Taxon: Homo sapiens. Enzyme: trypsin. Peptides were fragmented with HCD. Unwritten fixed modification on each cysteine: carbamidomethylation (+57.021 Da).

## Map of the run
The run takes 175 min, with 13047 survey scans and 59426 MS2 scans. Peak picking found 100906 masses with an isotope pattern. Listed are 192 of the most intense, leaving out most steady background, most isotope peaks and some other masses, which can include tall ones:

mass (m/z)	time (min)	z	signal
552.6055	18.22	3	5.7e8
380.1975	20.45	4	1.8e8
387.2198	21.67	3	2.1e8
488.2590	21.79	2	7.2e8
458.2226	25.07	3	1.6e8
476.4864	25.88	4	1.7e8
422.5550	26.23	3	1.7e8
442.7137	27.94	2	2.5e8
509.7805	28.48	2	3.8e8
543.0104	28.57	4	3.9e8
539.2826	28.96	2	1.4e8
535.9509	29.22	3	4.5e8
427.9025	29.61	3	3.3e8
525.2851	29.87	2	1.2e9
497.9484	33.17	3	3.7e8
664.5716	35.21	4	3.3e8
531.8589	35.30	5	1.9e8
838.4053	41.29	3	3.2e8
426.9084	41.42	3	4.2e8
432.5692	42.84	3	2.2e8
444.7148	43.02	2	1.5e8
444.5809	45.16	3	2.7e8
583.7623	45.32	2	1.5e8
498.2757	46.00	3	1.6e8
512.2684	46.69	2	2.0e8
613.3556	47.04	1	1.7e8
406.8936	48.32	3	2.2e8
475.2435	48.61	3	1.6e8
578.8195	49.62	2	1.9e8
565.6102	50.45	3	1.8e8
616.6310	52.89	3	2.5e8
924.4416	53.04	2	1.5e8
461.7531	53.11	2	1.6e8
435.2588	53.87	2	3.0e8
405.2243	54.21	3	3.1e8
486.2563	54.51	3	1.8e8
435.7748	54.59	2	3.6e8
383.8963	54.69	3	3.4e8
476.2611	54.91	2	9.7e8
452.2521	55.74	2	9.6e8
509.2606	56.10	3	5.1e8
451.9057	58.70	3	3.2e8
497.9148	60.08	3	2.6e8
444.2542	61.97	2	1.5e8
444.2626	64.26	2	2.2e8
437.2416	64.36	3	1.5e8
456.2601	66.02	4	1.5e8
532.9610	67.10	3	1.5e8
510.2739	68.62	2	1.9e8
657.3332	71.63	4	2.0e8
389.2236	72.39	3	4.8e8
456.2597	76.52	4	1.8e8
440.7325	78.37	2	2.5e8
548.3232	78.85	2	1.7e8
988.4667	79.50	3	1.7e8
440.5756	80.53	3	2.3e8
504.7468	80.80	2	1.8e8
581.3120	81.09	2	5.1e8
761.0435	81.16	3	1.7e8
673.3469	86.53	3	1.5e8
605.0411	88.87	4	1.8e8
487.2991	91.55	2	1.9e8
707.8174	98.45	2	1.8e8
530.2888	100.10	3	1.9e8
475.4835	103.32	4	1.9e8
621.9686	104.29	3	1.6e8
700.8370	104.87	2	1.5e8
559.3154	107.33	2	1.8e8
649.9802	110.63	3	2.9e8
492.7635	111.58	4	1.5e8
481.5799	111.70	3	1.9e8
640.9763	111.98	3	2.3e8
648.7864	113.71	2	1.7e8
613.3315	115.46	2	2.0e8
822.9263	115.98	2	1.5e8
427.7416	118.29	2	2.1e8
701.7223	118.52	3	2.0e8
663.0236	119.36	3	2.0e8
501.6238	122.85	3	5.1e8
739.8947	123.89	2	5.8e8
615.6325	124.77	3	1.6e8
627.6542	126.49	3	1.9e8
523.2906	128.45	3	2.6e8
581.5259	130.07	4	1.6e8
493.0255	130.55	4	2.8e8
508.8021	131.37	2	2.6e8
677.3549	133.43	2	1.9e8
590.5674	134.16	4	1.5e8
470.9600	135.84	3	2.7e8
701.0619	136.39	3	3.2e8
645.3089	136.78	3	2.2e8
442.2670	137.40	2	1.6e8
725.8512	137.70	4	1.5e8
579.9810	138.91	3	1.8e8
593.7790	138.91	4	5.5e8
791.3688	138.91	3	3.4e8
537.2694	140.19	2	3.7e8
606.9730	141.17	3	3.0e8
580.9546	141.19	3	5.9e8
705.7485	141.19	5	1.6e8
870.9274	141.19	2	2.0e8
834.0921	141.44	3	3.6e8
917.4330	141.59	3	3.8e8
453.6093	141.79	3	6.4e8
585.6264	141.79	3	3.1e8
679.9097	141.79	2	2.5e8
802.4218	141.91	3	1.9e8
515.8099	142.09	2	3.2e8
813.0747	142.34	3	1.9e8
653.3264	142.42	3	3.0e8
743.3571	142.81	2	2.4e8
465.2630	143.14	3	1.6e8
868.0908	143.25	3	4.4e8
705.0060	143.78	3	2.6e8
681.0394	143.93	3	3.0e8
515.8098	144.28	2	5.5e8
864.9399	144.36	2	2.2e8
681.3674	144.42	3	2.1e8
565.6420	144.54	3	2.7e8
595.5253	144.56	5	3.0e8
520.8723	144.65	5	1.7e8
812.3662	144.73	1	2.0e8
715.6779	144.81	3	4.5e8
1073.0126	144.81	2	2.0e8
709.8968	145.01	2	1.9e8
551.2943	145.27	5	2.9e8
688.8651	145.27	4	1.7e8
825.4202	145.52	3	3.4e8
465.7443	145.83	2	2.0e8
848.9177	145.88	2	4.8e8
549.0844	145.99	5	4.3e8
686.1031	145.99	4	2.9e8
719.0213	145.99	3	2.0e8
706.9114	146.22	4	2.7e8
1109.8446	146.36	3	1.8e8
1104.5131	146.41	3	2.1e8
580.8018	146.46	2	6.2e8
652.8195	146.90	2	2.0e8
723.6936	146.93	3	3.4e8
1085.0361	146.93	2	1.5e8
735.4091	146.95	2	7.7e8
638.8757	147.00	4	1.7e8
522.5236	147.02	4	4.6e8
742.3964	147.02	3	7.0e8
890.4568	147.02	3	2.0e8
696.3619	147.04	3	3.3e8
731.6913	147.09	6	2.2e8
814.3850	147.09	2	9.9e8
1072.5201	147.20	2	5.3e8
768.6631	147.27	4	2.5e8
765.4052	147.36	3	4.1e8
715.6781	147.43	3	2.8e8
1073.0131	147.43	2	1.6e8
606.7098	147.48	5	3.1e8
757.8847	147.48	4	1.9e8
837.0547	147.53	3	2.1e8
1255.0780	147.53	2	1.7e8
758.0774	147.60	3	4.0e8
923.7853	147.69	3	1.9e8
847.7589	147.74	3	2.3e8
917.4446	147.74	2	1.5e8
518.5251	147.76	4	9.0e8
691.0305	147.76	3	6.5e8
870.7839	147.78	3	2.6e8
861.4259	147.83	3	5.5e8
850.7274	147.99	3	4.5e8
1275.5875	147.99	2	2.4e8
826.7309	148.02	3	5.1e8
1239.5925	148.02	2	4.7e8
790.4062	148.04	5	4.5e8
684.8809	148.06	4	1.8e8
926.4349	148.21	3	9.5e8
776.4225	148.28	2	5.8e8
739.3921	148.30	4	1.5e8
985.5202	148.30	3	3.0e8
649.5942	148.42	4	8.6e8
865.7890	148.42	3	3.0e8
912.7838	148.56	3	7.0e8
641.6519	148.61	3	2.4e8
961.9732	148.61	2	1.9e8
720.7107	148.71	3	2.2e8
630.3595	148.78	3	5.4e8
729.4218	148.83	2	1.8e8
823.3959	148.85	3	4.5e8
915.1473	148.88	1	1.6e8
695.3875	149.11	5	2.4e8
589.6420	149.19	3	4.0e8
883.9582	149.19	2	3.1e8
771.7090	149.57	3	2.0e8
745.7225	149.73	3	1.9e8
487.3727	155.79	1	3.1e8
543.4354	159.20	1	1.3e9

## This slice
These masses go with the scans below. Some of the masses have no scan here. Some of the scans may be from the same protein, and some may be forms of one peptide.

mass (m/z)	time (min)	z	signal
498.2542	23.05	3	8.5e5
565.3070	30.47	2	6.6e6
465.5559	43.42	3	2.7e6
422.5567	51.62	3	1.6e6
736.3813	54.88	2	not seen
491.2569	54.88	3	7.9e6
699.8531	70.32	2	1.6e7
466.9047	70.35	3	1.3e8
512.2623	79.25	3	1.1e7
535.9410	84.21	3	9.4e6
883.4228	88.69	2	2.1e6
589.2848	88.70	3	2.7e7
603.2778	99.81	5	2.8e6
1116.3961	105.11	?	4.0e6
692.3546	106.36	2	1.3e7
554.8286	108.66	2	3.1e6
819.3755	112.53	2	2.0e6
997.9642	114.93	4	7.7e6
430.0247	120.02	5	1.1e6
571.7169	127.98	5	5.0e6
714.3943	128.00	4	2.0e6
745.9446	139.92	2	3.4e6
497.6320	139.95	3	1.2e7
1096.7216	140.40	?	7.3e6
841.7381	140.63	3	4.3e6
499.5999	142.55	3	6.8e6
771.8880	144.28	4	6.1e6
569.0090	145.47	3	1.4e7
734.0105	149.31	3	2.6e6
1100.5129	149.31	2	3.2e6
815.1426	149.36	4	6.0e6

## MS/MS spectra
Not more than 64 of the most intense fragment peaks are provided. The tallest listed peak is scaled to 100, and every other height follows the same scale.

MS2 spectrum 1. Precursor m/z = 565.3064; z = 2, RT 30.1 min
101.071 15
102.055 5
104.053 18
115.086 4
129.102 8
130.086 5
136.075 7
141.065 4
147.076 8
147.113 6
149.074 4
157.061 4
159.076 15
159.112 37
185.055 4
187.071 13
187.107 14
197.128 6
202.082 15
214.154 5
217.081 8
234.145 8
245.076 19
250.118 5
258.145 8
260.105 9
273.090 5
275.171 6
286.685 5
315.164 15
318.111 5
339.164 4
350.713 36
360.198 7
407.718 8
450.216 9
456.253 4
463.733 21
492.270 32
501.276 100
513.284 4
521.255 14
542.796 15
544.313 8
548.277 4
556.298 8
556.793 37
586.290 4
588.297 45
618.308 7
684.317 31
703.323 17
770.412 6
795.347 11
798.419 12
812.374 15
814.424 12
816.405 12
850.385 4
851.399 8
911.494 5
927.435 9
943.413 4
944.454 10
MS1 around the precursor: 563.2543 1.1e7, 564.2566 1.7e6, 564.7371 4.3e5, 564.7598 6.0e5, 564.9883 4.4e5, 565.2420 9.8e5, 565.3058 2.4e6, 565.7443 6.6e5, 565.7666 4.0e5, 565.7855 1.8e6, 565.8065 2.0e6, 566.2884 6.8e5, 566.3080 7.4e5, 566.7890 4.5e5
Leading candidate: SNLDRALGRQ (99%)
Ion assignments:
m/z 101.071: Q immonium
m/z 147.076: y1
m/z 185.055: b2-NH3
m/z 202.082: b2
m/z 315.164: b3
m/z 350.713: y6++
m/z 360.198: y3
m/z 456.253: y4-NH3
m/z 492.270: b9++
m/z 544.313: y5
m/z 556.298: prec-H2O++
m/z 556.793: prec-NH3++
m/z 586.290: b5
m/z 770.412: b7
m/z 798.419: y7-NH3
m/z 911.494: y8-NH3

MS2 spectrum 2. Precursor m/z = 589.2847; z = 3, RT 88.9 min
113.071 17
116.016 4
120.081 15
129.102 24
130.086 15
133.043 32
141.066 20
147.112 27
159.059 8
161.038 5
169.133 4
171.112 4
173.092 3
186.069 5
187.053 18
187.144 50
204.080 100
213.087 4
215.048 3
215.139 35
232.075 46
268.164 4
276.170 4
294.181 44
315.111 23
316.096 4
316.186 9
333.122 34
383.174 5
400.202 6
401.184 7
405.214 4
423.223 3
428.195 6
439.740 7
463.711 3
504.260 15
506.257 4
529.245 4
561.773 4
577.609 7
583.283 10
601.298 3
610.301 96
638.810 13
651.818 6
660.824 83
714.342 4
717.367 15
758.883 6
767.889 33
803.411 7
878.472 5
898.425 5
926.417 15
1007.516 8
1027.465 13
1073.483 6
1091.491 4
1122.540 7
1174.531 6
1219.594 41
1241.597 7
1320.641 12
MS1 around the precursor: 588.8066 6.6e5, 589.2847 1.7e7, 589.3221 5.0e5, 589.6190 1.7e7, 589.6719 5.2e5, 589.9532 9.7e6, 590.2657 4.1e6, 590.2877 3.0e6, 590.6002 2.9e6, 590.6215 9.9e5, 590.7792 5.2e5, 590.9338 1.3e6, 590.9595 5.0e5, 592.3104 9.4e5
Leading candidate: CATITPDEARVEEFK (99%)
Ion assignments:
m/z 120.081: F immonium
m/z 129.102: y1-H2O
m/z 130.086: y1-NH3
m/z 133.043: a1
m/z 147.112: y1
m/z 173.092: int. AT
m/z 187.144: int. TI-CO
m/z 204.080: a2
m/z 213.087: int. PD
m/z 215.139: int. TI
m/z 232.075: b2
m/z 276.170: y2-H2O
m/z 294.181: y2
m/z 315.111: b3-H2O
m/z 316.186: int. TIT
m/z 333.122: b3
m/z 405.214: y3-H2O
m/z 423.223: y3
m/z 428.195: b4-H2O
m/z 439.740: y7++
m/z 504.260: y8++
m/z 529.245: b5-H2O
m/z 561.773: y9++
m/z 583.283: prec-H2O+++
m/z 601.298: y10-H2O++
m/z 610.301: y10++
m/z 651.818: y11-H2O++
m/z 660.824: y11++
m/z 717.367: y12++
m/z 758.883: y13-H2O++
m/z 767.889: y13++
m/z 803.411: y14++
m/z 878.472: y7
m/z 1007.516: y8
m/z 1122.540: y9
m/z 1219.594: y10
m/z 1320.641: y11

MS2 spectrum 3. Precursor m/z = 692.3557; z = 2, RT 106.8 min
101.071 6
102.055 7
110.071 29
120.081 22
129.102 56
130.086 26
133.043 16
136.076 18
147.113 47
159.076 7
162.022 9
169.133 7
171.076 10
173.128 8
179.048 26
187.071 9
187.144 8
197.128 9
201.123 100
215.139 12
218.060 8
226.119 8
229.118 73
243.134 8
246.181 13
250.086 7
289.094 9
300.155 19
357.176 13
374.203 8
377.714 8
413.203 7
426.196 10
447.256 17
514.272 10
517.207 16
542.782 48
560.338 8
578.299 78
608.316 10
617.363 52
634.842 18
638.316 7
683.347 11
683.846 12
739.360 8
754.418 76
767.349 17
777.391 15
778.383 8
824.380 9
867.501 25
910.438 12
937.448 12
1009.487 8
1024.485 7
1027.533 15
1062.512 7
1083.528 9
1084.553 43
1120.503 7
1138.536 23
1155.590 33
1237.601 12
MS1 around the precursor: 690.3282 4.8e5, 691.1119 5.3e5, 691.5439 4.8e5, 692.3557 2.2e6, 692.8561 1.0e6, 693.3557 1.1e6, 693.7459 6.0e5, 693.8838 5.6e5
Leading candidate: DLAGCIHGLSNVK (99%)
Ion assignments:
m/z 110.071: H immonium
m/z 129.102: y1-H2O
m/z 130.086: y1-NH3
m/z 133.043: C(cam) immonium
m/z 147.113: y1
m/z 201.123: a2
m/z 218.060: int. GC
m/z 229.118: b2
m/z 246.181: y2
m/z 289.094: int. AGC
m/z 300.155: b3
m/z 357.176: b4
m/z 377.714: y7++
m/z 447.256: y4
m/z 514.272: y9++
m/z 517.207: b5
m/z 542.782: y10++
m/z 560.338: y5
m/z 578.299: y11++
m/z 617.363: y6
m/z 634.842: y12++
m/z 683.347: prec-H2O++
m/z 683.846: prec-NH3++
m/z 739.360: a7
m/z 754.418: y7
m/z 767.349: b7
m/z 867.501: y8
m/z 937.448: b9
m/z 1024.485: b10
m/z 1027.533: y9
m/z 1084.553: y10
m/z 1138.536: b11
m/z 1155.590: y11
m/z 1237.601: b12

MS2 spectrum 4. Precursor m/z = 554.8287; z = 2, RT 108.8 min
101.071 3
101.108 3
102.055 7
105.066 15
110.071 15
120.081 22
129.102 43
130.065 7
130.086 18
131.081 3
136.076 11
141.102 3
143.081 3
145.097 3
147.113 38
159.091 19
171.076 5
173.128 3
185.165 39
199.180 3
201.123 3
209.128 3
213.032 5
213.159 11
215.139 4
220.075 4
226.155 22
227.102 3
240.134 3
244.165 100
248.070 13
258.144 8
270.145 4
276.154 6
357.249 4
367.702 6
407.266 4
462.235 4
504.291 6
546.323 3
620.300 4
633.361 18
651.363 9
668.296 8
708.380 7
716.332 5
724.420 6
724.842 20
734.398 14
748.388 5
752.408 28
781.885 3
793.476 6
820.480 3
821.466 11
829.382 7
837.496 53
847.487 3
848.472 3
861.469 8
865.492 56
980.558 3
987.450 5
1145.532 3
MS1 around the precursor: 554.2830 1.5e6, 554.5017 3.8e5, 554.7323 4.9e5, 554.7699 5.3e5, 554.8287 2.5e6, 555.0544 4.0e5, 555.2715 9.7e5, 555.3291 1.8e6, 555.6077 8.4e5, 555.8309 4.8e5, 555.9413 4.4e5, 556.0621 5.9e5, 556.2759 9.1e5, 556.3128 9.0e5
Leading candidate: RIAYFTLPK (99%)
Ion assignments:
m/z 101.108: K immonium
m/z 120.081: F immonium
m/z 129.102: y1-H2O
m/z 130.086: y1-NH3
m/z 136.076: Y immonium
m/z 147.113: y1
m/z 215.139: int. TL
m/z 226.155: y2-H2O
m/z 244.165: y2
m/z 357.249: y3
m/z 367.702: b6-H2O++
m/z 504.291: b4
m/z 651.363: b5
m/z 734.398: b6-H2O
m/z 752.408: b6
m/z 837.496: a7
m/z 847.487: b7-H2O
m/z 848.472: b7-NH3
m/z 865.492: b7

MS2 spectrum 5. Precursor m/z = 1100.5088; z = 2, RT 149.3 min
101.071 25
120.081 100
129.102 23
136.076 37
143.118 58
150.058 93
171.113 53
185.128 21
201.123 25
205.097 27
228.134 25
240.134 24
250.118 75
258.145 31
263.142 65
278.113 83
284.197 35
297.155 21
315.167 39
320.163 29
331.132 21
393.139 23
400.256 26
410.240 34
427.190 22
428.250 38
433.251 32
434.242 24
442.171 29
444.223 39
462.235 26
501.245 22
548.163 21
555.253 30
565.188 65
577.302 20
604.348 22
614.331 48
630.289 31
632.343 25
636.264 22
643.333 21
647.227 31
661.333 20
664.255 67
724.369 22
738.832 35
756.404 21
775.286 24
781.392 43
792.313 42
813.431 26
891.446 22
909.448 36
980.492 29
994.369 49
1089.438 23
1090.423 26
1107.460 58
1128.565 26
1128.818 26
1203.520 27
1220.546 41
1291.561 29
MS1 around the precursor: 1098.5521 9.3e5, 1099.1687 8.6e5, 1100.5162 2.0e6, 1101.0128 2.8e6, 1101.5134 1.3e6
Leading candidate: NYDGDVQSDILAQGFGSLGLM (99%)
Ion assignments:
m/z 101.071: Q immonium
m/z 120.081: F immonium
m/z 136.076: Y immonium
m/z 143.118: int. LG-CO
m/z 150.058: y1
m/z 171.113: int. LG
m/z 185.128: int. LA
m/z 201.123: int. SL
m/z 205.097: int. GF
m/z 228.134: int. VQ
m/z 240.134: int. GSL-H2O
m/z 250.118: a2
m/z 258.145: int. GSL
m/z 263.142: y2
m/z 278.113: b2
m/z 284.197: int. LGL
m/z 297.155: int. VQS-H2O
m/z 315.167: int. VQS
m/z 320.163: y3
m/z 393.139: b3
m/z 433.251: y4
m/z 548.163: b5-NH3
m/z 565.188: b5
m/z 577.302: y6
m/z 636.264: a6
m/z 647.227: b6-NH3
m/z 664.255: b6
m/z 724.369: y7
m/z 775.286: b7-NH3
m/z 781.392: y8
m/z 792.313: b7
m/z 891.446: y9-H2O
m/z 909.448: y9
m/z 980.492: y10
m/z 994.369: b9
m/z 1089.438: b10-H2O
m/z 1090.423: b10-NH3
m/z 1107.460: b10
m/z 1203.520: b11-NH3
m/z 1220.546: b11

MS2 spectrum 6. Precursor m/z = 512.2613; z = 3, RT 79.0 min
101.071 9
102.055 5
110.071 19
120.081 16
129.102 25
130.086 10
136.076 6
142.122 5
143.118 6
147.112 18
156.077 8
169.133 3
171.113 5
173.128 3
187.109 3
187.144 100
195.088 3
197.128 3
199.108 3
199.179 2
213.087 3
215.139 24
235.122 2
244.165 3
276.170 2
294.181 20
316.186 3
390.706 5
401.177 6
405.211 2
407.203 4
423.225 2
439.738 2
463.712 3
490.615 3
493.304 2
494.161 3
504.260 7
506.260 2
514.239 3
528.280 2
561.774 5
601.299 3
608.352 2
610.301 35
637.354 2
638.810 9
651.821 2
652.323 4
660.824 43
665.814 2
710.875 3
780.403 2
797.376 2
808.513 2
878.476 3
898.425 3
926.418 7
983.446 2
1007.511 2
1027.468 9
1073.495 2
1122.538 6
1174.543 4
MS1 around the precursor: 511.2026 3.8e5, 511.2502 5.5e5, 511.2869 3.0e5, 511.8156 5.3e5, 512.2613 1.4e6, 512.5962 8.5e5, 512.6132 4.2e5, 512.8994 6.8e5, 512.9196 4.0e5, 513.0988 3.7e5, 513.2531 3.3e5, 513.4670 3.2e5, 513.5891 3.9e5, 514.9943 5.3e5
Against scan 2, the neutral mass is about 231.07 Da lighter. Shared peaks include scan 2's y7, y7++, y8, y8++, y9, y9++, y10++ and y11++.
Leading candidate: TITPDEARVEEFK (99%)
Ion assignments:
m/z 102.055: E immonium
m/z 120.081: F immonium
m/z 129.102: y1-H2O
m/z 130.086: y1-NH3
m/z 147.112: y1
m/z 171.113: int. TP-CO
m/z 187.144: a2
m/z 197.128: b2-H2O
m/z 199.108: int. TP
m/z 213.087: int. PD
m/z 215.139: b2
m/z 276.170: y2-H2O
m/z 294.181: y2
m/z 316.186: b3
m/z 405.211: y3-H2O
m/z 407.203: y10+++
m/z 423.225: y3
m/z 439.738: y7++
m/z 504.260: y8++
m/z 506.260: prec-H2O+++
m/z 561.774: y9++
m/z 601.299: y10-H2O++
m/z 610.301: y10++
m/z 651.821: y11-H2O++
m/z 652.323: y11-H2O++ iso1
m/z 660.824: y11++
m/z 878.476: y7
m/z 1007.511: y8
m/z 1122.538: y9

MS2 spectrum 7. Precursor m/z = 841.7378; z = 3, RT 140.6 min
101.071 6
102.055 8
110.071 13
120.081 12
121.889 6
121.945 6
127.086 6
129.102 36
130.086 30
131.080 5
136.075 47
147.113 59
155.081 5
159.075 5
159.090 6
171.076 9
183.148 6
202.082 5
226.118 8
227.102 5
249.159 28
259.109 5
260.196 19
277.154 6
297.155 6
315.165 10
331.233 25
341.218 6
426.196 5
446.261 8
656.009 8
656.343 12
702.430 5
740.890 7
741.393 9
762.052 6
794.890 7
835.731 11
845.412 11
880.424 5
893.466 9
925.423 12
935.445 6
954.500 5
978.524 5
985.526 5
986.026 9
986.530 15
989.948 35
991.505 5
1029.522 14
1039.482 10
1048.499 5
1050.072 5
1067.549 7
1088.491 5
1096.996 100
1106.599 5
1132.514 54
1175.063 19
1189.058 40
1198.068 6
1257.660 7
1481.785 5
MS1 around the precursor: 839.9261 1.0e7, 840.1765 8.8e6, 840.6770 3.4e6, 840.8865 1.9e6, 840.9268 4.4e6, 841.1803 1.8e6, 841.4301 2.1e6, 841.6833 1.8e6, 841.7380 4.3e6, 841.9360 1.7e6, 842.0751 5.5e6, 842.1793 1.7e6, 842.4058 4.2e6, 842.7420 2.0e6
Leading candidate: [-17.0265]-QESTEYRRQVQSLTCEVDALK (90%)
Ion assignments:
m/z 101.071: Q immonium
m/z 102.055: E immonium
m/z 129.102: y1-H2O
m/z 130.086: y1-NH3
m/z 136.075: Y immonium
m/z 147.113: y1
m/z 260.196: y2
m/z 297.155: int. VQS-H2O
m/z 315.165: int. VQS
m/z 331.233: y3
m/z 446.261: y4
m/z 794.890: b13++
m/z 835.731: prec-H2O+++
m/z 845.412: b14++
m/z 893.466: y15-NH3++
m/z 925.423: b15++
m/z 935.445: y8
m/z 989.948: b16++
m/z 1039.482: b17++
m/z 1088.491: b18-NH3++
m/z 1096.996: b18++
m/z 1132.514: b19++
m/z 1189.058: b20++

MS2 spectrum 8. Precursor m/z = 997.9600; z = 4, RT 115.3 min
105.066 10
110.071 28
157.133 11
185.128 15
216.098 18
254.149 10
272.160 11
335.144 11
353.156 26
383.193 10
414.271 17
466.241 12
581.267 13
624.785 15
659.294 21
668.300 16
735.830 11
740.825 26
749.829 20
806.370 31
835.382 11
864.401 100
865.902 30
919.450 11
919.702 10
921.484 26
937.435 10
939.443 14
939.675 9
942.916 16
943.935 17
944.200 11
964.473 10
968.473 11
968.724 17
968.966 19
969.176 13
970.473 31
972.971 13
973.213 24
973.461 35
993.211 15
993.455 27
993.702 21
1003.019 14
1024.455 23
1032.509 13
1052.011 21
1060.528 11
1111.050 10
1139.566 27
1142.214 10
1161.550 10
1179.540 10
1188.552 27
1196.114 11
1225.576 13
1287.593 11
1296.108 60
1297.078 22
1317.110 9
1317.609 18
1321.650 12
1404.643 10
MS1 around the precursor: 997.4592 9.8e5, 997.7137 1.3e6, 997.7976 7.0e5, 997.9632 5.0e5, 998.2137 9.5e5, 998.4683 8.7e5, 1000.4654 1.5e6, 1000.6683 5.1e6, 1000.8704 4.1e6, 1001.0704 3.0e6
Leading candidate: no reliable match

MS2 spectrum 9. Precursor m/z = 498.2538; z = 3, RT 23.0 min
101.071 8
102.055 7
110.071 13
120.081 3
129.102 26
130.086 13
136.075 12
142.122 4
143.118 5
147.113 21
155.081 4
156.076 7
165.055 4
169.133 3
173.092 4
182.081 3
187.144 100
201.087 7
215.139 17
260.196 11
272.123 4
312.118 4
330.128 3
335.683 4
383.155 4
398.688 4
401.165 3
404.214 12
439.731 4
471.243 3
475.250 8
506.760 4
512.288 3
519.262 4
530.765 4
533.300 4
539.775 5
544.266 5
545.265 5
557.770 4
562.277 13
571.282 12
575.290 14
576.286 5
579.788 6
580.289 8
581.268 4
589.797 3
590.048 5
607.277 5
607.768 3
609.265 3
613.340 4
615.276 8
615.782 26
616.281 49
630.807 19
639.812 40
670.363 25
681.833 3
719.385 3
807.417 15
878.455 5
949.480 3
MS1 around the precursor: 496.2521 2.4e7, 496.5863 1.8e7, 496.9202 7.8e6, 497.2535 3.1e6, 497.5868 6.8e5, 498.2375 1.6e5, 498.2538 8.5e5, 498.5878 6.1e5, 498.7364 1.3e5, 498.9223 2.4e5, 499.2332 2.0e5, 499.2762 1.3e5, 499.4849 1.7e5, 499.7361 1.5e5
Leading candidate: TIEAEAAHGTVTRH (99%)
Ion assignments:
m/z 102.055: E immonium
m/z 110.071: H immonium
m/z 156.076: y1
m/z 173.092: int. EA-CO
m/z 187.144: a2
m/z 201.087: int. EA
m/z 215.139: b2
m/z 272.123: int. AEA
m/z 312.118: int. EAE-H2O
m/z 330.128: int. EAE
m/z 335.683: y6++
m/z 401.165: int. EAEA
m/z 404.214: y7++
m/z 439.731: y8++
m/z 475.250: y9++
m/z 512.288: y4
m/z 530.765: y10-H2O++
m/z 539.775: y10++
m/z 544.266: b5
m/z 575.290: y11++
m/z 613.340: y5
m/z 630.807: y12-H2O++
m/z 639.812: y12++
m/z 670.363: y6
m/z 807.417: y7
m/z 878.455: y8

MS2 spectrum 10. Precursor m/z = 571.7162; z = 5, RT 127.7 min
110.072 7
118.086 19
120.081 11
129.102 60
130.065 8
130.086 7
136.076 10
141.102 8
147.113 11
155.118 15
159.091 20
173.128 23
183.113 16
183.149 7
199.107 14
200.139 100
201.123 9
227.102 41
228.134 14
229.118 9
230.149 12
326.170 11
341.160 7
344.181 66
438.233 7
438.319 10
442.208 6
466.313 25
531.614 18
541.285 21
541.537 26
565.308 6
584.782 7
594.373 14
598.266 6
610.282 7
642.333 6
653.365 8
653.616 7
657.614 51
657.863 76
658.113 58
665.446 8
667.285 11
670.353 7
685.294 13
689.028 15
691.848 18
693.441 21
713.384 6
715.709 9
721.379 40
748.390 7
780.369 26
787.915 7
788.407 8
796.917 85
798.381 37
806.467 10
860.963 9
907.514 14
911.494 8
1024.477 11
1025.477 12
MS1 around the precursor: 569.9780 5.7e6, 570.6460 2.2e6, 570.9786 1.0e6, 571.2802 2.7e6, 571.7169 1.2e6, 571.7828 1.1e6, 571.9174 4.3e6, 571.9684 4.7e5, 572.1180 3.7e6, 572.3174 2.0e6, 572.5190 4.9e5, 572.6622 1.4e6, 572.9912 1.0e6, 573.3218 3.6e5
Leading candidate: NIPRLVPGWTKPITIGRHAHGDQYK (99%)
Ion assignments:
m/z 110.072: H immonium
m/z 129.102: y1-H2O
m/z 130.086: y1-NH3
m/z 136.076: Y immonium
m/z 147.113: y1
m/z 159.091: W immonium
m/z 200.139: a2
m/z 228.134: b2
m/z 341.160: int. PGW
m/z 438.233: y3
m/z 442.208: int. PGWT
m/z 466.313: int. PRLV
m/z 531.614: y14+++
m/z 584.782: y10++
m/z 594.373: b5
m/z 610.282: y5
m/z 665.446: a6
m/z 689.028: y18+++
m/z 691.848: y12++
m/z 693.441: b6
m/z 721.379: y19+++
m/z 748.390: y13++
m/z 787.915: y14-H2O++
m/z 788.407: y14-NH3++
m/z 796.917: y14++
m/z 860.963: y15++
m/z 911.494: y16++

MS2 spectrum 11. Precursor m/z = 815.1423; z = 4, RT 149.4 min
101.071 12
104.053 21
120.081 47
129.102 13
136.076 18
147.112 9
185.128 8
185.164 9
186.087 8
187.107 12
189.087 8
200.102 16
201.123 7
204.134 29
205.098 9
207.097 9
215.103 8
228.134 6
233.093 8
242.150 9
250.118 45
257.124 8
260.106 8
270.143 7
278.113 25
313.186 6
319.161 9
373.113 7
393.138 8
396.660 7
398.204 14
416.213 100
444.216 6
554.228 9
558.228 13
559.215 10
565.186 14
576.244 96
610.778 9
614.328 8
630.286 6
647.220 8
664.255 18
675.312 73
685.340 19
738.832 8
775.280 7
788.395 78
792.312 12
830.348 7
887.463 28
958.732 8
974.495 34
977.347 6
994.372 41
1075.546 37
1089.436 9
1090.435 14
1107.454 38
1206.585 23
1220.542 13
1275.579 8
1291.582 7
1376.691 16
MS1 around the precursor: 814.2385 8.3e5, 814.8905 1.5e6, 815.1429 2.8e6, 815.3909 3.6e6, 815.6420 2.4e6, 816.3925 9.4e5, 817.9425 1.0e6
Leading candidate: NYDGDVQSDILAQGFGSLGLMTSVLVCPDGK picked at isotope +1 (99%)
Ion assignments:
m/z 101.071: Q immonium
m/z 104.053: M immonium
m/z 120.081: F immonium
m/z 129.102: y1-H2O
m/z 136.076: Y immonium
m/z 147.112: y1
m/z 185.128: int. LA
m/z 186.087: int. QG
m/z 187.107: y2-NH3
m/z 189.087: int. TS
m/z 200.102: int. AQ
m/z 201.123: int. SL
m/z 204.134: y2
m/z 205.098: int. GF
m/z 215.103: int. DV
m/z 228.134: int. VQ
m/z 233.093: int. MT
m/z 250.118: a2
m/z 257.124: int. AQG
m/z 260.106: int. VC
m/z 278.113: b2
m/z 313.186: int. LAQ
m/z 319.161: y3
m/z 393.138: b3
m/z 398.204: y4-H2O
m/z 416.213: y4
m/z 558.228: y5-H2O
m/z 559.215: y5-NH3
m/z 565.186: b5
m/z 576.244: y5
m/z 664.255: b6
m/z 675.312: y6
m/z 788.395: y7
m/z 792.312: b7
m/z 887.463: y8
m/z 974.495: y9
m/z 977.347: b9-NH3
m/z 994.372: b9
m/z 1075.546: y10
m/z 1090.435: b10-NH3
m/z 1107.454: b10
m/z 1206.585: y11
m/z 1220.542: b11
m/z 1291.582: b12
m/z 1376.691: y13

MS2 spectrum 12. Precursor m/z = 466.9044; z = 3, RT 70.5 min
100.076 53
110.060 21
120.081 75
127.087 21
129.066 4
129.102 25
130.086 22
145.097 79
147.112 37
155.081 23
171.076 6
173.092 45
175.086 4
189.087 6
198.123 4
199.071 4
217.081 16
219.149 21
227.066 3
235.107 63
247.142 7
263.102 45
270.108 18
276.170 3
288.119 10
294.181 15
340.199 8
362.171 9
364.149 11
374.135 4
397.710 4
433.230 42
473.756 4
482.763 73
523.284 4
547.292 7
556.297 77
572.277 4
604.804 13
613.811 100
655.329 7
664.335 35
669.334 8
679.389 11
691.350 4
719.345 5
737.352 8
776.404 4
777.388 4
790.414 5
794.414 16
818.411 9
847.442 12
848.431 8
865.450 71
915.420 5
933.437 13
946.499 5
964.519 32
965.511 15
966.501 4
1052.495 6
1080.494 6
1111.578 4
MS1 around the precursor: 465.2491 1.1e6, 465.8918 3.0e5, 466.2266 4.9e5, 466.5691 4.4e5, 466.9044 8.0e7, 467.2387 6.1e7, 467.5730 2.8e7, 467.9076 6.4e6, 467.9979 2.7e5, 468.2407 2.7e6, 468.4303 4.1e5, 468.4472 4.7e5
Leading candidate: ATDFVADRAGTFK (99%)
Ion assignments:
m/z 120.081: F immonium
m/z 129.066: int. AG
m/z 129.102: y1-H2O
m/z 130.086: y1-NH3
m/z 145.097: a2
m/z 147.112: y1
m/z 155.081: b2-H2O
m/z 173.092: b2
m/z 189.087: int. TD-CO
m/z 199.071: int. TD-H2O
m/z 217.081: int. TD
m/z 219.149: int. FV-CO
m/z 235.107: int. DF-CO
m/z 247.142: int. FV
m/z 263.102: int. DF
m/z 270.108: b3-H2O
m/z 276.170: y2-H2O
m/z 288.119: b3
m/z 294.181: y2
m/z 340.199: y6++
m/z 362.171: int. DFV
m/z 364.149: int. TDF
m/z 397.710: y7++
m/z 433.230: y8++
m/z 473.756: y9-H2O++
m/z 482.763: y9++
m/z 523.284: y5
m/z 547.292: y10-H2O++
m/z 556.297: y10++
m/z 604.804: y11-H2O++
m/z 613.811: y11++
m/z 655.329: y12-H2O++
m/z 664.335: y12++
m/z 679.389: y6
m/z 776.404: y7-H2O
m/z 777.388: y7-NH3
m/z 794.414: y7
m/z 847.442: y8-H2O
m/z 848.431: y8-NH3
m/z 865.450: y8
m/z 964.519: y9
m/z 1111.578: y10

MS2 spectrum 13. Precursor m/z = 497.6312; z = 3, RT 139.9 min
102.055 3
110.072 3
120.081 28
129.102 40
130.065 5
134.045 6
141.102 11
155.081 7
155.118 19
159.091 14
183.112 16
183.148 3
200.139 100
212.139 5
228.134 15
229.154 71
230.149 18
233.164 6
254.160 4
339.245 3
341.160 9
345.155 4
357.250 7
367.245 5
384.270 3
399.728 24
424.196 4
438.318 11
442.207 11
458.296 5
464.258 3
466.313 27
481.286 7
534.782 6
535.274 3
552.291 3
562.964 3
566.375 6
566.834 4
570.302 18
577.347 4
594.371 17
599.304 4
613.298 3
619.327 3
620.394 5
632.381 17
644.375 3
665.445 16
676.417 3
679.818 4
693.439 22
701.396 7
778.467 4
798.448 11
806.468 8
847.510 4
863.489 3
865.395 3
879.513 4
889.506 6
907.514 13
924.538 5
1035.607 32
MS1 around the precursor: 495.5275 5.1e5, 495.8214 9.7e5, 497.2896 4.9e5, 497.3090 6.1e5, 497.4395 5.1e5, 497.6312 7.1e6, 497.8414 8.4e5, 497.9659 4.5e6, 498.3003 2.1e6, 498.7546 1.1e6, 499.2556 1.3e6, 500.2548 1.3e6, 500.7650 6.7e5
Against scan 10, this peptide measures about 1363.67 Da lighter. Recurring here: that scan's b2, b5 and b6.
Leading candidate: NIPRLVPGWTKPI (99%)
Ion assignments:
m/z 155.081: int. PG
m/z 159.091: W immonium
m/z 200.139: a2
m/z 212.139: int. TK-H2O
m/z 228.134: b2
m/z 229.154: y2
m/z 230.149: int. TK
m/z 254.160: int. PR
m/z 341.160: int. PGW
m/z 345.155: int. GWT
m/z 357.250: y3
m/z 367.245: int. IPR
m/z 399.728: y7++
m/z 442.207: int. PGWT
m/z 458.296: y4
m/z 464.258: b4-NH3
m/z 466.313: int. PRLV
m/z 481.286: b4
m/z 566.375: a5
m/z 570.302: int. PGWTK
m/z 577.347: b5-NH3
m/z 594.371: b5
m/z 632.381: y11++
m/z 644.375: y5
m/z 665.445: a6
m/z 676.417: b6-NH3
m/z 693.439: b6
m/z 701.396: y6
m/z 798.448: y7
m/z 847.510: b8
m/z 879.513: y8-H2O

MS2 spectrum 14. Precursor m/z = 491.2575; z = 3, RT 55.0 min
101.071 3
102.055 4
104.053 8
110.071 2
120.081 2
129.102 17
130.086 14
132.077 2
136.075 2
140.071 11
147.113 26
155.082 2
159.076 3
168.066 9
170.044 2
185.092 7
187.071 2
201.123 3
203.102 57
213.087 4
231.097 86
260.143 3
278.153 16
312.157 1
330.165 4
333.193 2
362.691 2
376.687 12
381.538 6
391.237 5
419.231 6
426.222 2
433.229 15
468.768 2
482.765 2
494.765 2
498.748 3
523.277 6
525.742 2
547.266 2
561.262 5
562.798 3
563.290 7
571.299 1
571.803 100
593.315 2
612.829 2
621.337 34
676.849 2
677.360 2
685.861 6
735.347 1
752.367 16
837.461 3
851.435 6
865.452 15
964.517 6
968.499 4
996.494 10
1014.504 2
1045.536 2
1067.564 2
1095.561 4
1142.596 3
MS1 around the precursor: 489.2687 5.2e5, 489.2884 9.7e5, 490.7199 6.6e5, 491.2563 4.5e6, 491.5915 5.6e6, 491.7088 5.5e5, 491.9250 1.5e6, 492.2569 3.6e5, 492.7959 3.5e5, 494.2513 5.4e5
Leading candidate: TEVPGPRSQELMK (99%)
Ion assignments:
m/z 101.071: Q immonium
m/z 102.055: E immonium
m/z 104.053: M immonium
m/z 129.102: y1-H2O
m/z 130.086: y1-NH3
m/z 147.113: y1
m/z 155.082: int. PG
m/z 203.102: a2
m/z 213.087: b2-H2O
m/z 231.097: b2
m/z 260.143: y2-H2O
m/z 278.153: y2
m/z 312.157: b3-H2O
m/z 330.165: b3
m/z 381.538: y10+++
m/z 391.237: y3
m/z 494.765: y8++
m/z 523.277: y9++
m/z 562.798: y10-H2O++
m/z 571.803: y10++
m/z 612.829: y11-NH3++
m/z 621.337: y11++
m/z 676.849: y12-H2O++
m/z 685.861: y12++
m/z 1045.536: y9
m/z 1142.596: y10

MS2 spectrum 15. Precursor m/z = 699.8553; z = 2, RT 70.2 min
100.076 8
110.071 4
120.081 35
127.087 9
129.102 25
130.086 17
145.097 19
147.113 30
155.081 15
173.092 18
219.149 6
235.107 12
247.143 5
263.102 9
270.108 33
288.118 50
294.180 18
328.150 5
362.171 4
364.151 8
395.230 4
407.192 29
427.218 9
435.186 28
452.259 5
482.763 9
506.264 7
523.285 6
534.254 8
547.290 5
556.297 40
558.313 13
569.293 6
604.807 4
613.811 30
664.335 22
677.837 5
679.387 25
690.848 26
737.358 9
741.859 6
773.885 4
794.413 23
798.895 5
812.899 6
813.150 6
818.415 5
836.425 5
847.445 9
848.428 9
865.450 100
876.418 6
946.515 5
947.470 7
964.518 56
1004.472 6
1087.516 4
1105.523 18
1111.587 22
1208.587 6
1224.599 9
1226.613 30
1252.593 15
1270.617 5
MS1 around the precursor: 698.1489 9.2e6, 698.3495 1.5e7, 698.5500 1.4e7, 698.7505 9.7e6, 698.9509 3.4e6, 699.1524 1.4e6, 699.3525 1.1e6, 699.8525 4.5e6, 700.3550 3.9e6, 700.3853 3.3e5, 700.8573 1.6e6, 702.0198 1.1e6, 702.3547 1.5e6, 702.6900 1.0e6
The same neutral mass as scan 12, in a different charge state and at about the same time. The peaks in common include scan 12's y7, y8, y9, y9++, y10, y10++, y11++ and y12++.
Leading candidate: ATDFVADRAGTFK (99%)
Ion assignments:
m/z 120.081: F immonium
m/z 129.102: y1-H2O
m/z 130.086: y1-NH3
m/z 145.097: a2
m/z 147.113: y1
m/z 155.081: b2-H2O
m/z 173.092: b2
m/z 219.149: int. FV-CO
m/z 235.107: int. DF-CO
m/z 247.143: int. FV
m/z 263.102: int. DF
m/z 270.108: b3-H2O
m/z 288.118: b3
m/z 294.180: y2
m/z 362.171: int. DFV
m/z 364.151: int. TDF
m/z 395.230: y3
m/z 407.192: a4
m/z 435.186: b4
m/z 482.763: y9++
m/z 506.264: y5-NH3
m/z 523.285: y5
m/z 534.254: b5
m/z 547.290: y10-H2O++
m/z 556.297: y10++
m/z 604.807: y11-H2O++
m/z 613.811: y11++
m/z 664.335: y12++
m/z 679.387: y6
m/z 690.848: prec-H2O++
m/z 794.413: y7
m/z 847.445: y8-H2O
m/z 848.428: y8-NH3
m/z 865.450: y8
m/z 876.418: b8
m/z 946.515: y9-H2O
m/z 964.518: y9
m/z 1004.472: b10
m/z 1087.516: b11-H2O
m/z 1105.523: b11
m/z 1111.587: y10
m/z 1224.599: a12
m/z 1226.613: y11
m/z 1252.593: b12

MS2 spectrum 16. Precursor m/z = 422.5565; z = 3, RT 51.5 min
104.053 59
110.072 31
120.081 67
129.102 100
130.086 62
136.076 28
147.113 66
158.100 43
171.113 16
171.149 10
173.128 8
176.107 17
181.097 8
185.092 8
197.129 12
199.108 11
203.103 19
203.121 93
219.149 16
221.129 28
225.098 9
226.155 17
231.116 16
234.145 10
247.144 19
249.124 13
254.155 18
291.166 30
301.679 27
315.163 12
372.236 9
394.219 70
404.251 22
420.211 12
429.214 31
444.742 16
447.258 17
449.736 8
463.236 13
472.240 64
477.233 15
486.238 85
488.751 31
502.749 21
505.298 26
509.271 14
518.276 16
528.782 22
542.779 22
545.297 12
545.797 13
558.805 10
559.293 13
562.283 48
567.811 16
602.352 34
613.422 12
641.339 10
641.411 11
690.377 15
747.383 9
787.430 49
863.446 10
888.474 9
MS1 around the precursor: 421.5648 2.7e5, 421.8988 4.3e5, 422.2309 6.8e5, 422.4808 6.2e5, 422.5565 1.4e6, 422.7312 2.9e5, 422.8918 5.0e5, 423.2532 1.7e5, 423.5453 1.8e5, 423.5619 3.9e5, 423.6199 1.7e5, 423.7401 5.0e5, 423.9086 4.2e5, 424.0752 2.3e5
Leading candidate: MVFTPKDGSGVK (99%)
Ion assignments:
m/z 104.053: M immonium
m/z 120.081: F immonium
m/z 129.102: y1-H2O
m/z 130.086: y1-NH3
m/z 147.113: y1
m/z 203.121: a2
m/z 231.116: b2
m/z 394.219: y8++
m/z 444.742: y9++
m/z 447.258: y5
m/z 509.271: y10-H2O++
m/z 518.276: y10++
m/z 558.805: y11-H2O++
m/z 559.293: y11-NH3++
m/z 562.283: y6
m/z 567.811: y11++
m/z 690.377: y7
m/z 787.430: y8
m/z 888.474: y9
Likely also present: SRKYPDSHLPTLGSK, charge 4, m/z 422.23; its peaks: y2 234.145, y3 291.166, b3 372.236, y4 404.251, y5 505.298, y6 602.352, b6 747.383

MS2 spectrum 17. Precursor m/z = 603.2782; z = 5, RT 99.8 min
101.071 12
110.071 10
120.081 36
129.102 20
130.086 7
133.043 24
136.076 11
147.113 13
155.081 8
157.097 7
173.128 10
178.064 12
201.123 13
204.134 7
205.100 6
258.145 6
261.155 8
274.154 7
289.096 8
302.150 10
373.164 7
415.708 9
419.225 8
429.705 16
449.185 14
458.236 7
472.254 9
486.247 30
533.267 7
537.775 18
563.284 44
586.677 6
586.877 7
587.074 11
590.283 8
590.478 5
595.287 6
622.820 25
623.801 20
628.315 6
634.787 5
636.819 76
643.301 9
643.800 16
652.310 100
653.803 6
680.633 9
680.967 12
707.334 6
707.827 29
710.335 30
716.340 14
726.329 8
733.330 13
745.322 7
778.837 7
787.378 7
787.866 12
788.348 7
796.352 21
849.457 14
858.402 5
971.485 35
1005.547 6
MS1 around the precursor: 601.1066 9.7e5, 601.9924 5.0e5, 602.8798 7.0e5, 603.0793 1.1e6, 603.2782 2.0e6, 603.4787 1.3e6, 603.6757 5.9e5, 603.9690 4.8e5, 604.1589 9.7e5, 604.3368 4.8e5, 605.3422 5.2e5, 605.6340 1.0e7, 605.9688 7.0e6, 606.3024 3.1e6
Leading candidate: GSCFHRIIPGFMCQGGDFTRPNGTGDK (60%)
Ion assignments:
m/z 101.071: Q immonium
m/z 110.071: H immonium
m/z 120.081: F immonium
m/z 129.102: y1-H2O
m/z 130.086: y1-NH3
m/z 133.043: C(cam) immonium
m/z 147.113: y1
m/z 155.081: int. PG
m/z 289.096: int. CQ
m/z 302.150: int. PGF
m/z 373.164: b6++
m/z 429.705: b7++
m/z 486.247: b8++
m/z 537.775: y10-H2O++
m/z 563.284: b10++
m/z 595.287: y11-H2O++
m/z 636.819: b11++
m/z 652.310: y13-H2O++
m/z 716.340: y14-H2O++
m/z 745.322: b6
m/z 796.352: y15-H2O++
m/z 858.402: b7
m/z 971.485: b8

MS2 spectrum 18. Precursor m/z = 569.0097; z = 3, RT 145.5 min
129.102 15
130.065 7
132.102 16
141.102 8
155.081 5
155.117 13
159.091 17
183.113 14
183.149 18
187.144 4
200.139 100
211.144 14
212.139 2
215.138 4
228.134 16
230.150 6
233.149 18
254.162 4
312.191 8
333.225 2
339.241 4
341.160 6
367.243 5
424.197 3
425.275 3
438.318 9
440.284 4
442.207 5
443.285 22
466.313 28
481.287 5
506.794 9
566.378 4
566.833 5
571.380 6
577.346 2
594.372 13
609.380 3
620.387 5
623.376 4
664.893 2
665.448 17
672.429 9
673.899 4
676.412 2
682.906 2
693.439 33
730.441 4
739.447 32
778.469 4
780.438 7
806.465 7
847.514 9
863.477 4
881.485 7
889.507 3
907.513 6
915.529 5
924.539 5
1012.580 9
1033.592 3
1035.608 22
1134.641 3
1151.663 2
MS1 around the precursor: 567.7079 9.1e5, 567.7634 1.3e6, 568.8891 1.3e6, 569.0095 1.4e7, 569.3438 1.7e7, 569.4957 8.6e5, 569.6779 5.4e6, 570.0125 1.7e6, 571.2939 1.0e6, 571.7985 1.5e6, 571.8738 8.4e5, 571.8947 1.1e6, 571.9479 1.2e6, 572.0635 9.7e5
Relative to scan 13, this peptide measures about 214.14 Da heavier. Shared peaks include that scan's b2, b4, b5, b6 and b8. Moved by the same mass: scan 13's y2 to 443.285 (y4 here), y3 to 571.380 (y5 here), y4 to 672.429 (y6 here), y6 to 915.529 (y8 here), y7 to 1012.580 (y9 here).
Leading candidate: NIPRLVPGWTKPITI (99%)
Ion assignments:
m/z 132.102: y1
m/z 155.081: int. PG
m/z 159.091: W immonium
m/z 183.149: int. IP-CO
m/z 200.139: a2
m/z 211.144: int. IP
m/z 212.139: int. TK-H2O
m/z 215.138: y2-H2O
m/z 228.134: b2
m/z 230.150: int. TK
m/z 233.149: y2
m/z 254.162: int. PR
m/z 312.191: int. PIT
m/z 339.241: int. KPI
m/z 341.160: int. PGW
m/z 367.243: int. IPR
m/z 425.275: y4-H2O
m/z 440.284: int. TKPI
m/z 442.207: int. PGWT
m/z 443.285: y4
m/z 466.313: int. PRLV
m/z 481.287: b4
m/z 506.794: y9++
m/z 566.378: a5
m/z 571.380: y5
m/z 577.346: b5-NH3
m/z 594.372: b5
m/z 620.387: int. PRLVPG
m/z 665.448: a6
m/z 672.429: y6
m/z 676.412: b6-NH3
m/z 693.439: b6
m/z 730.441: y13-H2O++
m/z 739.447: y13++
m/z 847.514: b8
m/z 915.529: y8
m/z 1012.580: y9
m/z 1033.592: b9
m/z 1134.641: b10

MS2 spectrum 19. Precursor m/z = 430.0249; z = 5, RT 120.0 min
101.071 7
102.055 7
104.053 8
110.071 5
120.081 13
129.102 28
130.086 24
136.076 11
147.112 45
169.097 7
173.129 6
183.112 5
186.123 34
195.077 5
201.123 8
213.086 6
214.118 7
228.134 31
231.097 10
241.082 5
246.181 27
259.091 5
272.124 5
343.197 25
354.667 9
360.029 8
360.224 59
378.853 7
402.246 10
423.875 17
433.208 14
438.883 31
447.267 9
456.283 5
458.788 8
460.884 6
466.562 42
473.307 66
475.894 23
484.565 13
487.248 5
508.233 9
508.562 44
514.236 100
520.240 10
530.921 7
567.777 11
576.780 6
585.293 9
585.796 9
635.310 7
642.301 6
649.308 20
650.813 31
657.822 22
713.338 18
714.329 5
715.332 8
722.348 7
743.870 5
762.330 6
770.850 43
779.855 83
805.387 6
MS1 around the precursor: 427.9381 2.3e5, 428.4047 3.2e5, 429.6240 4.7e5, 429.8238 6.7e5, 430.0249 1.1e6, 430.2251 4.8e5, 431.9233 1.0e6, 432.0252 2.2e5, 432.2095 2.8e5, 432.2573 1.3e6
Leading candidate: EEMARHLREYQDLLNVK picked at isotope +2 (99%)
Ion assignments:
m/z 101.071: Q immonium
m/z 102.055: a1
m/z 104.053: M immonium
m/z 110.071: H immonium
m/z 129.102: y1-H2O
m/z 130.086: y1-NH3
m/z 136.076: Y immonium
m/z 147.112: y1
m/z 186.123: int. NV-CO
m/z 214.118: int. NV
m/z 228.134: int. LN
m/z 231.097: a2
m/z 241.082: b2-H2O
m/z 246.181: y2
m/z 259.091: b2
m/z 343.197: y3-NH3
m/z 360.224: y3
m/z 456.283: y4-NH3
m/z 473.307: y4
m/z 520.240: b12+++
m/z 567.777: b9-H2O++
m/z 576.780: b9++
m/z 649.308: b10-H2O++
m/z 713.338: b11-H2O++
m/z 722.348: b11++
m/z 770.850: b12-H2O++
m/z 779.855: b12++

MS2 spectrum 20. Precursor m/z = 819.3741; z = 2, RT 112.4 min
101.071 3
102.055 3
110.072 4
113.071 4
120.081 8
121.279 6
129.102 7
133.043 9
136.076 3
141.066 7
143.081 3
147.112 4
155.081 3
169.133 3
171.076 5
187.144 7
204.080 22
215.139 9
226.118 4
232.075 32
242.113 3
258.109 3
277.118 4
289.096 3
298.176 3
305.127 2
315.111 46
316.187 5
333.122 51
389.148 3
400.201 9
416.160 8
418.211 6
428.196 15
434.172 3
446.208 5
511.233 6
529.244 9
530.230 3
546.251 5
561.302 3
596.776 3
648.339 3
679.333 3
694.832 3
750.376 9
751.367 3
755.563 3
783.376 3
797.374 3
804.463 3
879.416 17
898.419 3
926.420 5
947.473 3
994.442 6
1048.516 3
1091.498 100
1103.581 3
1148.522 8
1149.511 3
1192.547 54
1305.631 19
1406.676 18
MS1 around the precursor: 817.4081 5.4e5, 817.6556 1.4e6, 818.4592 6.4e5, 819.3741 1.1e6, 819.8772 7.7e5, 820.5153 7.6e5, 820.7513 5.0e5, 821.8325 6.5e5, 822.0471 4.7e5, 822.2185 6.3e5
Compared with scan 2, this peptide measures about 128.10 Da lighter. Shared peaks include that scan's b2 and b3. Moved by the same mass, divided by the ion's charge: scan 2's y7 to 750.376 (y6 here), y8 to 879.416 (y7 here), y9 to 994.442 (y8 here), y10 to 1091.498 (y9 here), y10++ to 546.251 (y9++ here).
Leading candidate: CATITPDEARVEEF (99%)
Ion assignments:
m/z 102.055: E immonium
m/z 120.081: F immonium
m/z 133.043: a1
m/z 187.144: int. TI-CO
m/z 204.080: a2
m/z 215.139: int. TI
m/z 232.075: b2
m/z 277.118: y2-H2O
m/z 298.176: int. TIT-H2O
m/z 305.127: a3
m/z 315.111: b3-H2O
m/z 316.187: int. TIT
m/z 333.122: b3
m/z 418.211: a4
m/z 428.196: b4-H2O
m/z 446.208: b4
m/z 529.244: b5-H2O
m/z 546.251: y9++
m/z 596.776: y10++
m/z 679.333: y5
m/z 694.832: y12-H2O++
m/z 750.376: y6
m/z 879.416: y7
m/z 994.442: y8
m/z 1091.498: y9
m/z 1192.547: y10
m/z 1305.631: y11
m/z 1406.676: y12

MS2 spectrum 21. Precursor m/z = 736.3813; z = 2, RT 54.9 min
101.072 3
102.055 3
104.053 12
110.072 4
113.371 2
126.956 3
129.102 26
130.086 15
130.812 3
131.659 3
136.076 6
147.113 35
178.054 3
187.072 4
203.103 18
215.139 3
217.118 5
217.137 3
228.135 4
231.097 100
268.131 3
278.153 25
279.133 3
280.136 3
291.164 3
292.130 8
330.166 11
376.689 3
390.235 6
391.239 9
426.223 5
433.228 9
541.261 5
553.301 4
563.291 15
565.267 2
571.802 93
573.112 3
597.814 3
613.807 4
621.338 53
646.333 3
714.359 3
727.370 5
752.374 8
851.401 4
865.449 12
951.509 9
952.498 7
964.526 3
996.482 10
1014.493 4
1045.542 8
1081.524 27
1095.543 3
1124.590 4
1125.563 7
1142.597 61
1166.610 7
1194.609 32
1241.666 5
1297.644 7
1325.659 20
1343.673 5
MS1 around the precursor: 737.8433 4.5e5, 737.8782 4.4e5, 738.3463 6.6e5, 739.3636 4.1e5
The same neutral mass as scan 14, at another charge and at about the same time. The peaks in common include that scan's b3, y1, y2, y3, y9, y10, y10++ and y11++.
Leading candidate: TEVPGPRSQELMK (99%)
Ion assignments:
m/z 101.072: Q immonium
m/z 102.055: E immonium
m/z 104.053: M immonium
m/z 129.102: y1-H2O
m/z 130.086: y1-NH3
m/z 147.113: y1
m/z 203.103: a2
m/z 231.097: b2
m/z 278.153: y2
m/z 330.166: b3
m/z 391.239: y3
m/z 541.261: b10++
m/z 571.802: y10++
m/z 597.814: b11++
m/z 621.338: y11++
m/z 727.370: prec-H2O++
m/z 1045.542: y9
m/z 1081.524: b10
m/z 1124.590: y10-H2O
m/z 1125.563: y10-NH3
m/z 1142.597: y10
m/z 1166.610: a11
m/z 1194.609: b11
m/z 1241.666: y11
m/z 1325.659: b12

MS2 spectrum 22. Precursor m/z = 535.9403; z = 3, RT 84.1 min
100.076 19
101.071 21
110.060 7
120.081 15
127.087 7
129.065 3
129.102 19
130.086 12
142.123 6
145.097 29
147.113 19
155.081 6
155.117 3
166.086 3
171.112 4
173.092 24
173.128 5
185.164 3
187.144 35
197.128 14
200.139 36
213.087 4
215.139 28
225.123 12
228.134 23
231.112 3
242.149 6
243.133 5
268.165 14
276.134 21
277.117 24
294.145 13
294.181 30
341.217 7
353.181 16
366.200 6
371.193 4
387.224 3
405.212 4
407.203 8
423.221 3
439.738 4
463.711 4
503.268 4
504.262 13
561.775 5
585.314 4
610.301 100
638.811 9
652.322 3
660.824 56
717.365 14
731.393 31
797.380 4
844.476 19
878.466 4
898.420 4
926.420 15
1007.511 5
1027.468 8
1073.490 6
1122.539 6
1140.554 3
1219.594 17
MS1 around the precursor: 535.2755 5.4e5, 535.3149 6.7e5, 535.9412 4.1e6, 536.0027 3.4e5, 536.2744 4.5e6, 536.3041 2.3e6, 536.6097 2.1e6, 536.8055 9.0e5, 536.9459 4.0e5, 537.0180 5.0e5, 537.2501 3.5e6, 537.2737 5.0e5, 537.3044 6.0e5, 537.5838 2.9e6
Relative to scan 6, this peptide measures about 71.04 Da heavier. The peaks in common include that scan's y7, y7++, y8, y8++, y9, y9++, y10++ and y11++. Moved by the same mass: scan 6's b3 to 387.224 (b4 here).
Leading candidate: ATITPDEARVEEFK (99%)
Ion assignments:
m/z 120.081: F immonium
m/z 129.102: y1-H2O
m/z 130.086: y1-NH3
m/z 145.097: a2
m/z 147.113: y1
m/z 155.081: b2-H2O
m/z 173.092: b2
m/z 187.144: int. TI-CO
m/z 197.128: int. TI-H2O
m/z 213.087: int. PD
m/z 215.139: int. TI
m/z 268.165: b3-H2O
m/z 277.117: int. EF
m/z 294.181: y2
m/z 387.224: b4
m/z 405.212: y3-H2O
m/z 423.221: y3
m/z 439.738: y7++
m/z 504.262: y8++
m/z 561.775: y9++
m/z 610.301: y10++
m/z 660.824: y11++
m/z 717.365: y12++
m/z 878.466: y7
m/z 1007.511: y8
m/z 1122.539: y9
m/z 1219.594: y10

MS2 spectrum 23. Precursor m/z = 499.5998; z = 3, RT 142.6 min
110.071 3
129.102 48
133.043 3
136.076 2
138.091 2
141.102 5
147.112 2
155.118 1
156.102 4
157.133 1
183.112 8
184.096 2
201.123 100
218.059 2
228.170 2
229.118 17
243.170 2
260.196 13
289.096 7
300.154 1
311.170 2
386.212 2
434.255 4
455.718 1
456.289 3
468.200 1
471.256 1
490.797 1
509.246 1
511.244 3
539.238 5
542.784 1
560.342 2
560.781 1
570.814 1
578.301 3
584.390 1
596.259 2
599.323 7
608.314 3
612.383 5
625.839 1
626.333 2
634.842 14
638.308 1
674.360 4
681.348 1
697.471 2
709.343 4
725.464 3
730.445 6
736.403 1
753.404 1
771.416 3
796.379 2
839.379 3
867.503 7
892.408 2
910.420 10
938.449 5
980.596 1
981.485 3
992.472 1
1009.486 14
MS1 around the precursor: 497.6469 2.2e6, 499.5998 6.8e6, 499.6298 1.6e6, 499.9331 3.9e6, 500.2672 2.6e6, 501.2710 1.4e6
Against scan 3, the neutral mass is about 113.08 Da heavier. Recurring here: that scan's b2 and b3. Moved by the same mass, divided by the ion's charge: that scan's y1 to 260.196 (y2 here), y4 to 560.342 (y5 here), y6 to 730.445 (y7 here), y7 to 867.503 (y8 here), y7++ to 434.255 (y8++ here).
Leading candidate: DLAGCIHGLSNVKL (99%)
Ion assignments:
m/z 110.071: H immonium
m/z 133.043: C(cam) immonium
m/z 201.123: a2
m/z 218.059: int. GC
m/z 228.170: int. VK
m/z 229.118: b2
m/z 243.170: y2-NH3
m/z 260.196: y2
m/z 289.096: int. AGC
m/z 300.154: b3
m/z 434.255: y8++
m/z 468.200: int. GCIH
m/z 490.797: y9++
m/z 560.342: y5
m/z 570.814: y10++
m/z 599.323: y11++
m/z 625.839: y12-H2O++
m/z 626.333: y12-NH3++
m/z 634.842: y12++
m/z 730.445: y7
m/z 867.503: y8
m/z 980.596: y9

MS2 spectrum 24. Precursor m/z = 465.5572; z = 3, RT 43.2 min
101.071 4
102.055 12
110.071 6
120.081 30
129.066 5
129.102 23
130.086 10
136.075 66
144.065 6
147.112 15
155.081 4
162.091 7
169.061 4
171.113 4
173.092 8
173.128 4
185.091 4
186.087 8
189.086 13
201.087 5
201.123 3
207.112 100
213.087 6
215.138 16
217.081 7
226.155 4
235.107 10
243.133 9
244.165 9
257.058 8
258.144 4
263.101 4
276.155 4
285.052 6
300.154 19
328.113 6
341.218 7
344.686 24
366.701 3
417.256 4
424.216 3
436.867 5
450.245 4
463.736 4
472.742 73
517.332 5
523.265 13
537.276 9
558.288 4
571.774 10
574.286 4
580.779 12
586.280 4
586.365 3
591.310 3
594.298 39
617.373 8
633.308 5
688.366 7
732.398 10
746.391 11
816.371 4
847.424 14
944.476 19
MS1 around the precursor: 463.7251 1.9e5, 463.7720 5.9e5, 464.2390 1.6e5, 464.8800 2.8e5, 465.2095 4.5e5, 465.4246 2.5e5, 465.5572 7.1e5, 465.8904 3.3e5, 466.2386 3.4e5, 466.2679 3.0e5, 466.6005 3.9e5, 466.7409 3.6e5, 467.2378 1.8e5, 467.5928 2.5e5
Leading candidate: SFDTPDDSIRNK (99%)
Ion assignments:
m/z 120.081: F immonium
m/z 129.102: y1-H2O
m/z 130.086: y1-NH3
m/z 147.112: y1
m/z 173.128: int. SI-CO
m/z 185.091: int. PD-CO
m/z 189.086: int. DT-CO
m/z 201.123: int. SI
m/z 207.112: a2
m/z 213.087: int. PD
m/z 217.081: int. DT
m/z 235.107: b2
m/z 263.101: int. FD
m/z 328.113: int. PDD
m/z 366.701: y6++
m/z 417.256: y3
m/z 424.216: y7++
m/z 463.736: y8-H2O++
m/z 472.742: y8++
m/z 523.265: y9++
m/z 571.774: y10-H2O++
m/z 580.779: y10++
m/z 617.373: y5
m/z 732.398: y6
m/z 847.424: y7
m/z 944.476: y8

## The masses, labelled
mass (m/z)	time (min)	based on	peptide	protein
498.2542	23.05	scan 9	TIEAEAAHGTVTRH	IDH2
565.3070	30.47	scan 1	SNLDRALGRQ	IDH2
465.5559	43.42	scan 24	SFDTPDDSIRNK	ABAT
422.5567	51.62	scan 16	MVFTPKDGSGVK	IDH2
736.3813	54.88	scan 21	TEVPGPRSQELMK	ABAT
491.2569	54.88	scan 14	TEVPGPRSQELMK	ABAT
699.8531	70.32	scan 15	ATDFVADRAGTFK	IDH2
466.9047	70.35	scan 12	ATDFVADRAGTFK	IDH2
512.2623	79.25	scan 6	TITPDEARVEEFK	IDH2
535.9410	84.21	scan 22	ATITPDEARVEEFK	IDH2
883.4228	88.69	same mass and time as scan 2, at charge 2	CATITPDEARVEEFK	IDH2
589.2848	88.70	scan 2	CATITPDEARVEEFK	IDH2
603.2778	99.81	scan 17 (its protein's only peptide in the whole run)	GSCFHRIIPGFMCQGGDFTRPNGTGDK (uncertain)	PPIAL4C (or a close relative), if the peptide is right (rests on one peptide)
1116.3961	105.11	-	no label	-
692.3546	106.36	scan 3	DLAGCIHGLSNVK	IDH2
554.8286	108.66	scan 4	RIAYFTLPK	UPF1
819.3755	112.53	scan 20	CATITPDEARVEEF	IDH2
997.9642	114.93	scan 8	no label	-
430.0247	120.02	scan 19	EEMARHLREYQDLLNVK picked at isotope +2	VIM
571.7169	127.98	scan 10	NIPRLVPGWTKPITIGRHAHGDQYK	IDH2
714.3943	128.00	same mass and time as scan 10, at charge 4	NIPRLVPGWTKPITIGRHAHGDQYK	IDH2
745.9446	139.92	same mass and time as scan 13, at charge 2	NIPRLVPGWTKPI	IDH2
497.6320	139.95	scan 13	NIPRLVPGWTKPI	IDH2
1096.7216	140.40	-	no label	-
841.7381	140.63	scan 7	[-17.0265]-QESTEYRRQVQSLTCEVDALK	VIM
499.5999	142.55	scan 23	DLAGCIHGLSNVKL	IDH2
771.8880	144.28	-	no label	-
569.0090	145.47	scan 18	NIPRLVPGWTKPITI	IDH2
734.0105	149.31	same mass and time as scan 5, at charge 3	NYDGDVQSDILAQGFGSLGLM	IDH2
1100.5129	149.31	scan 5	NYDGDVQSDILAQGFGSLGLM	IDH2
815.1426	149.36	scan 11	NYDGDVQSDILAQGFGSLGLMTSVLVCPDGK picked at isotope +1	IDH2

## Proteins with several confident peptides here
- Scans 1, 2, 3, 5, 6, 9, 10, 11, 12, 13, 15, 16, 18, 20, 22 and 23: 15 peptides of Isocitrate dehydrogenase [NADP], mitochondrial (IDH2, P48735). These scans cover residues 113-127, 156-205, 310-354, 414-427 and 443-452 of its 452 residues.
- Scans 7 and 19: 2 peptides of Vimentin (VIM, P08670). These scans cover residues 314-334 and 374-390 of its 466 residues.
- Scans 14, 21 and 24: 2 peptides of 4-aminobutyrate aminotransferase, mitochondrial (ABAT, P80404). These scans cover residues 48-60 and 441-452 of its 500 residues.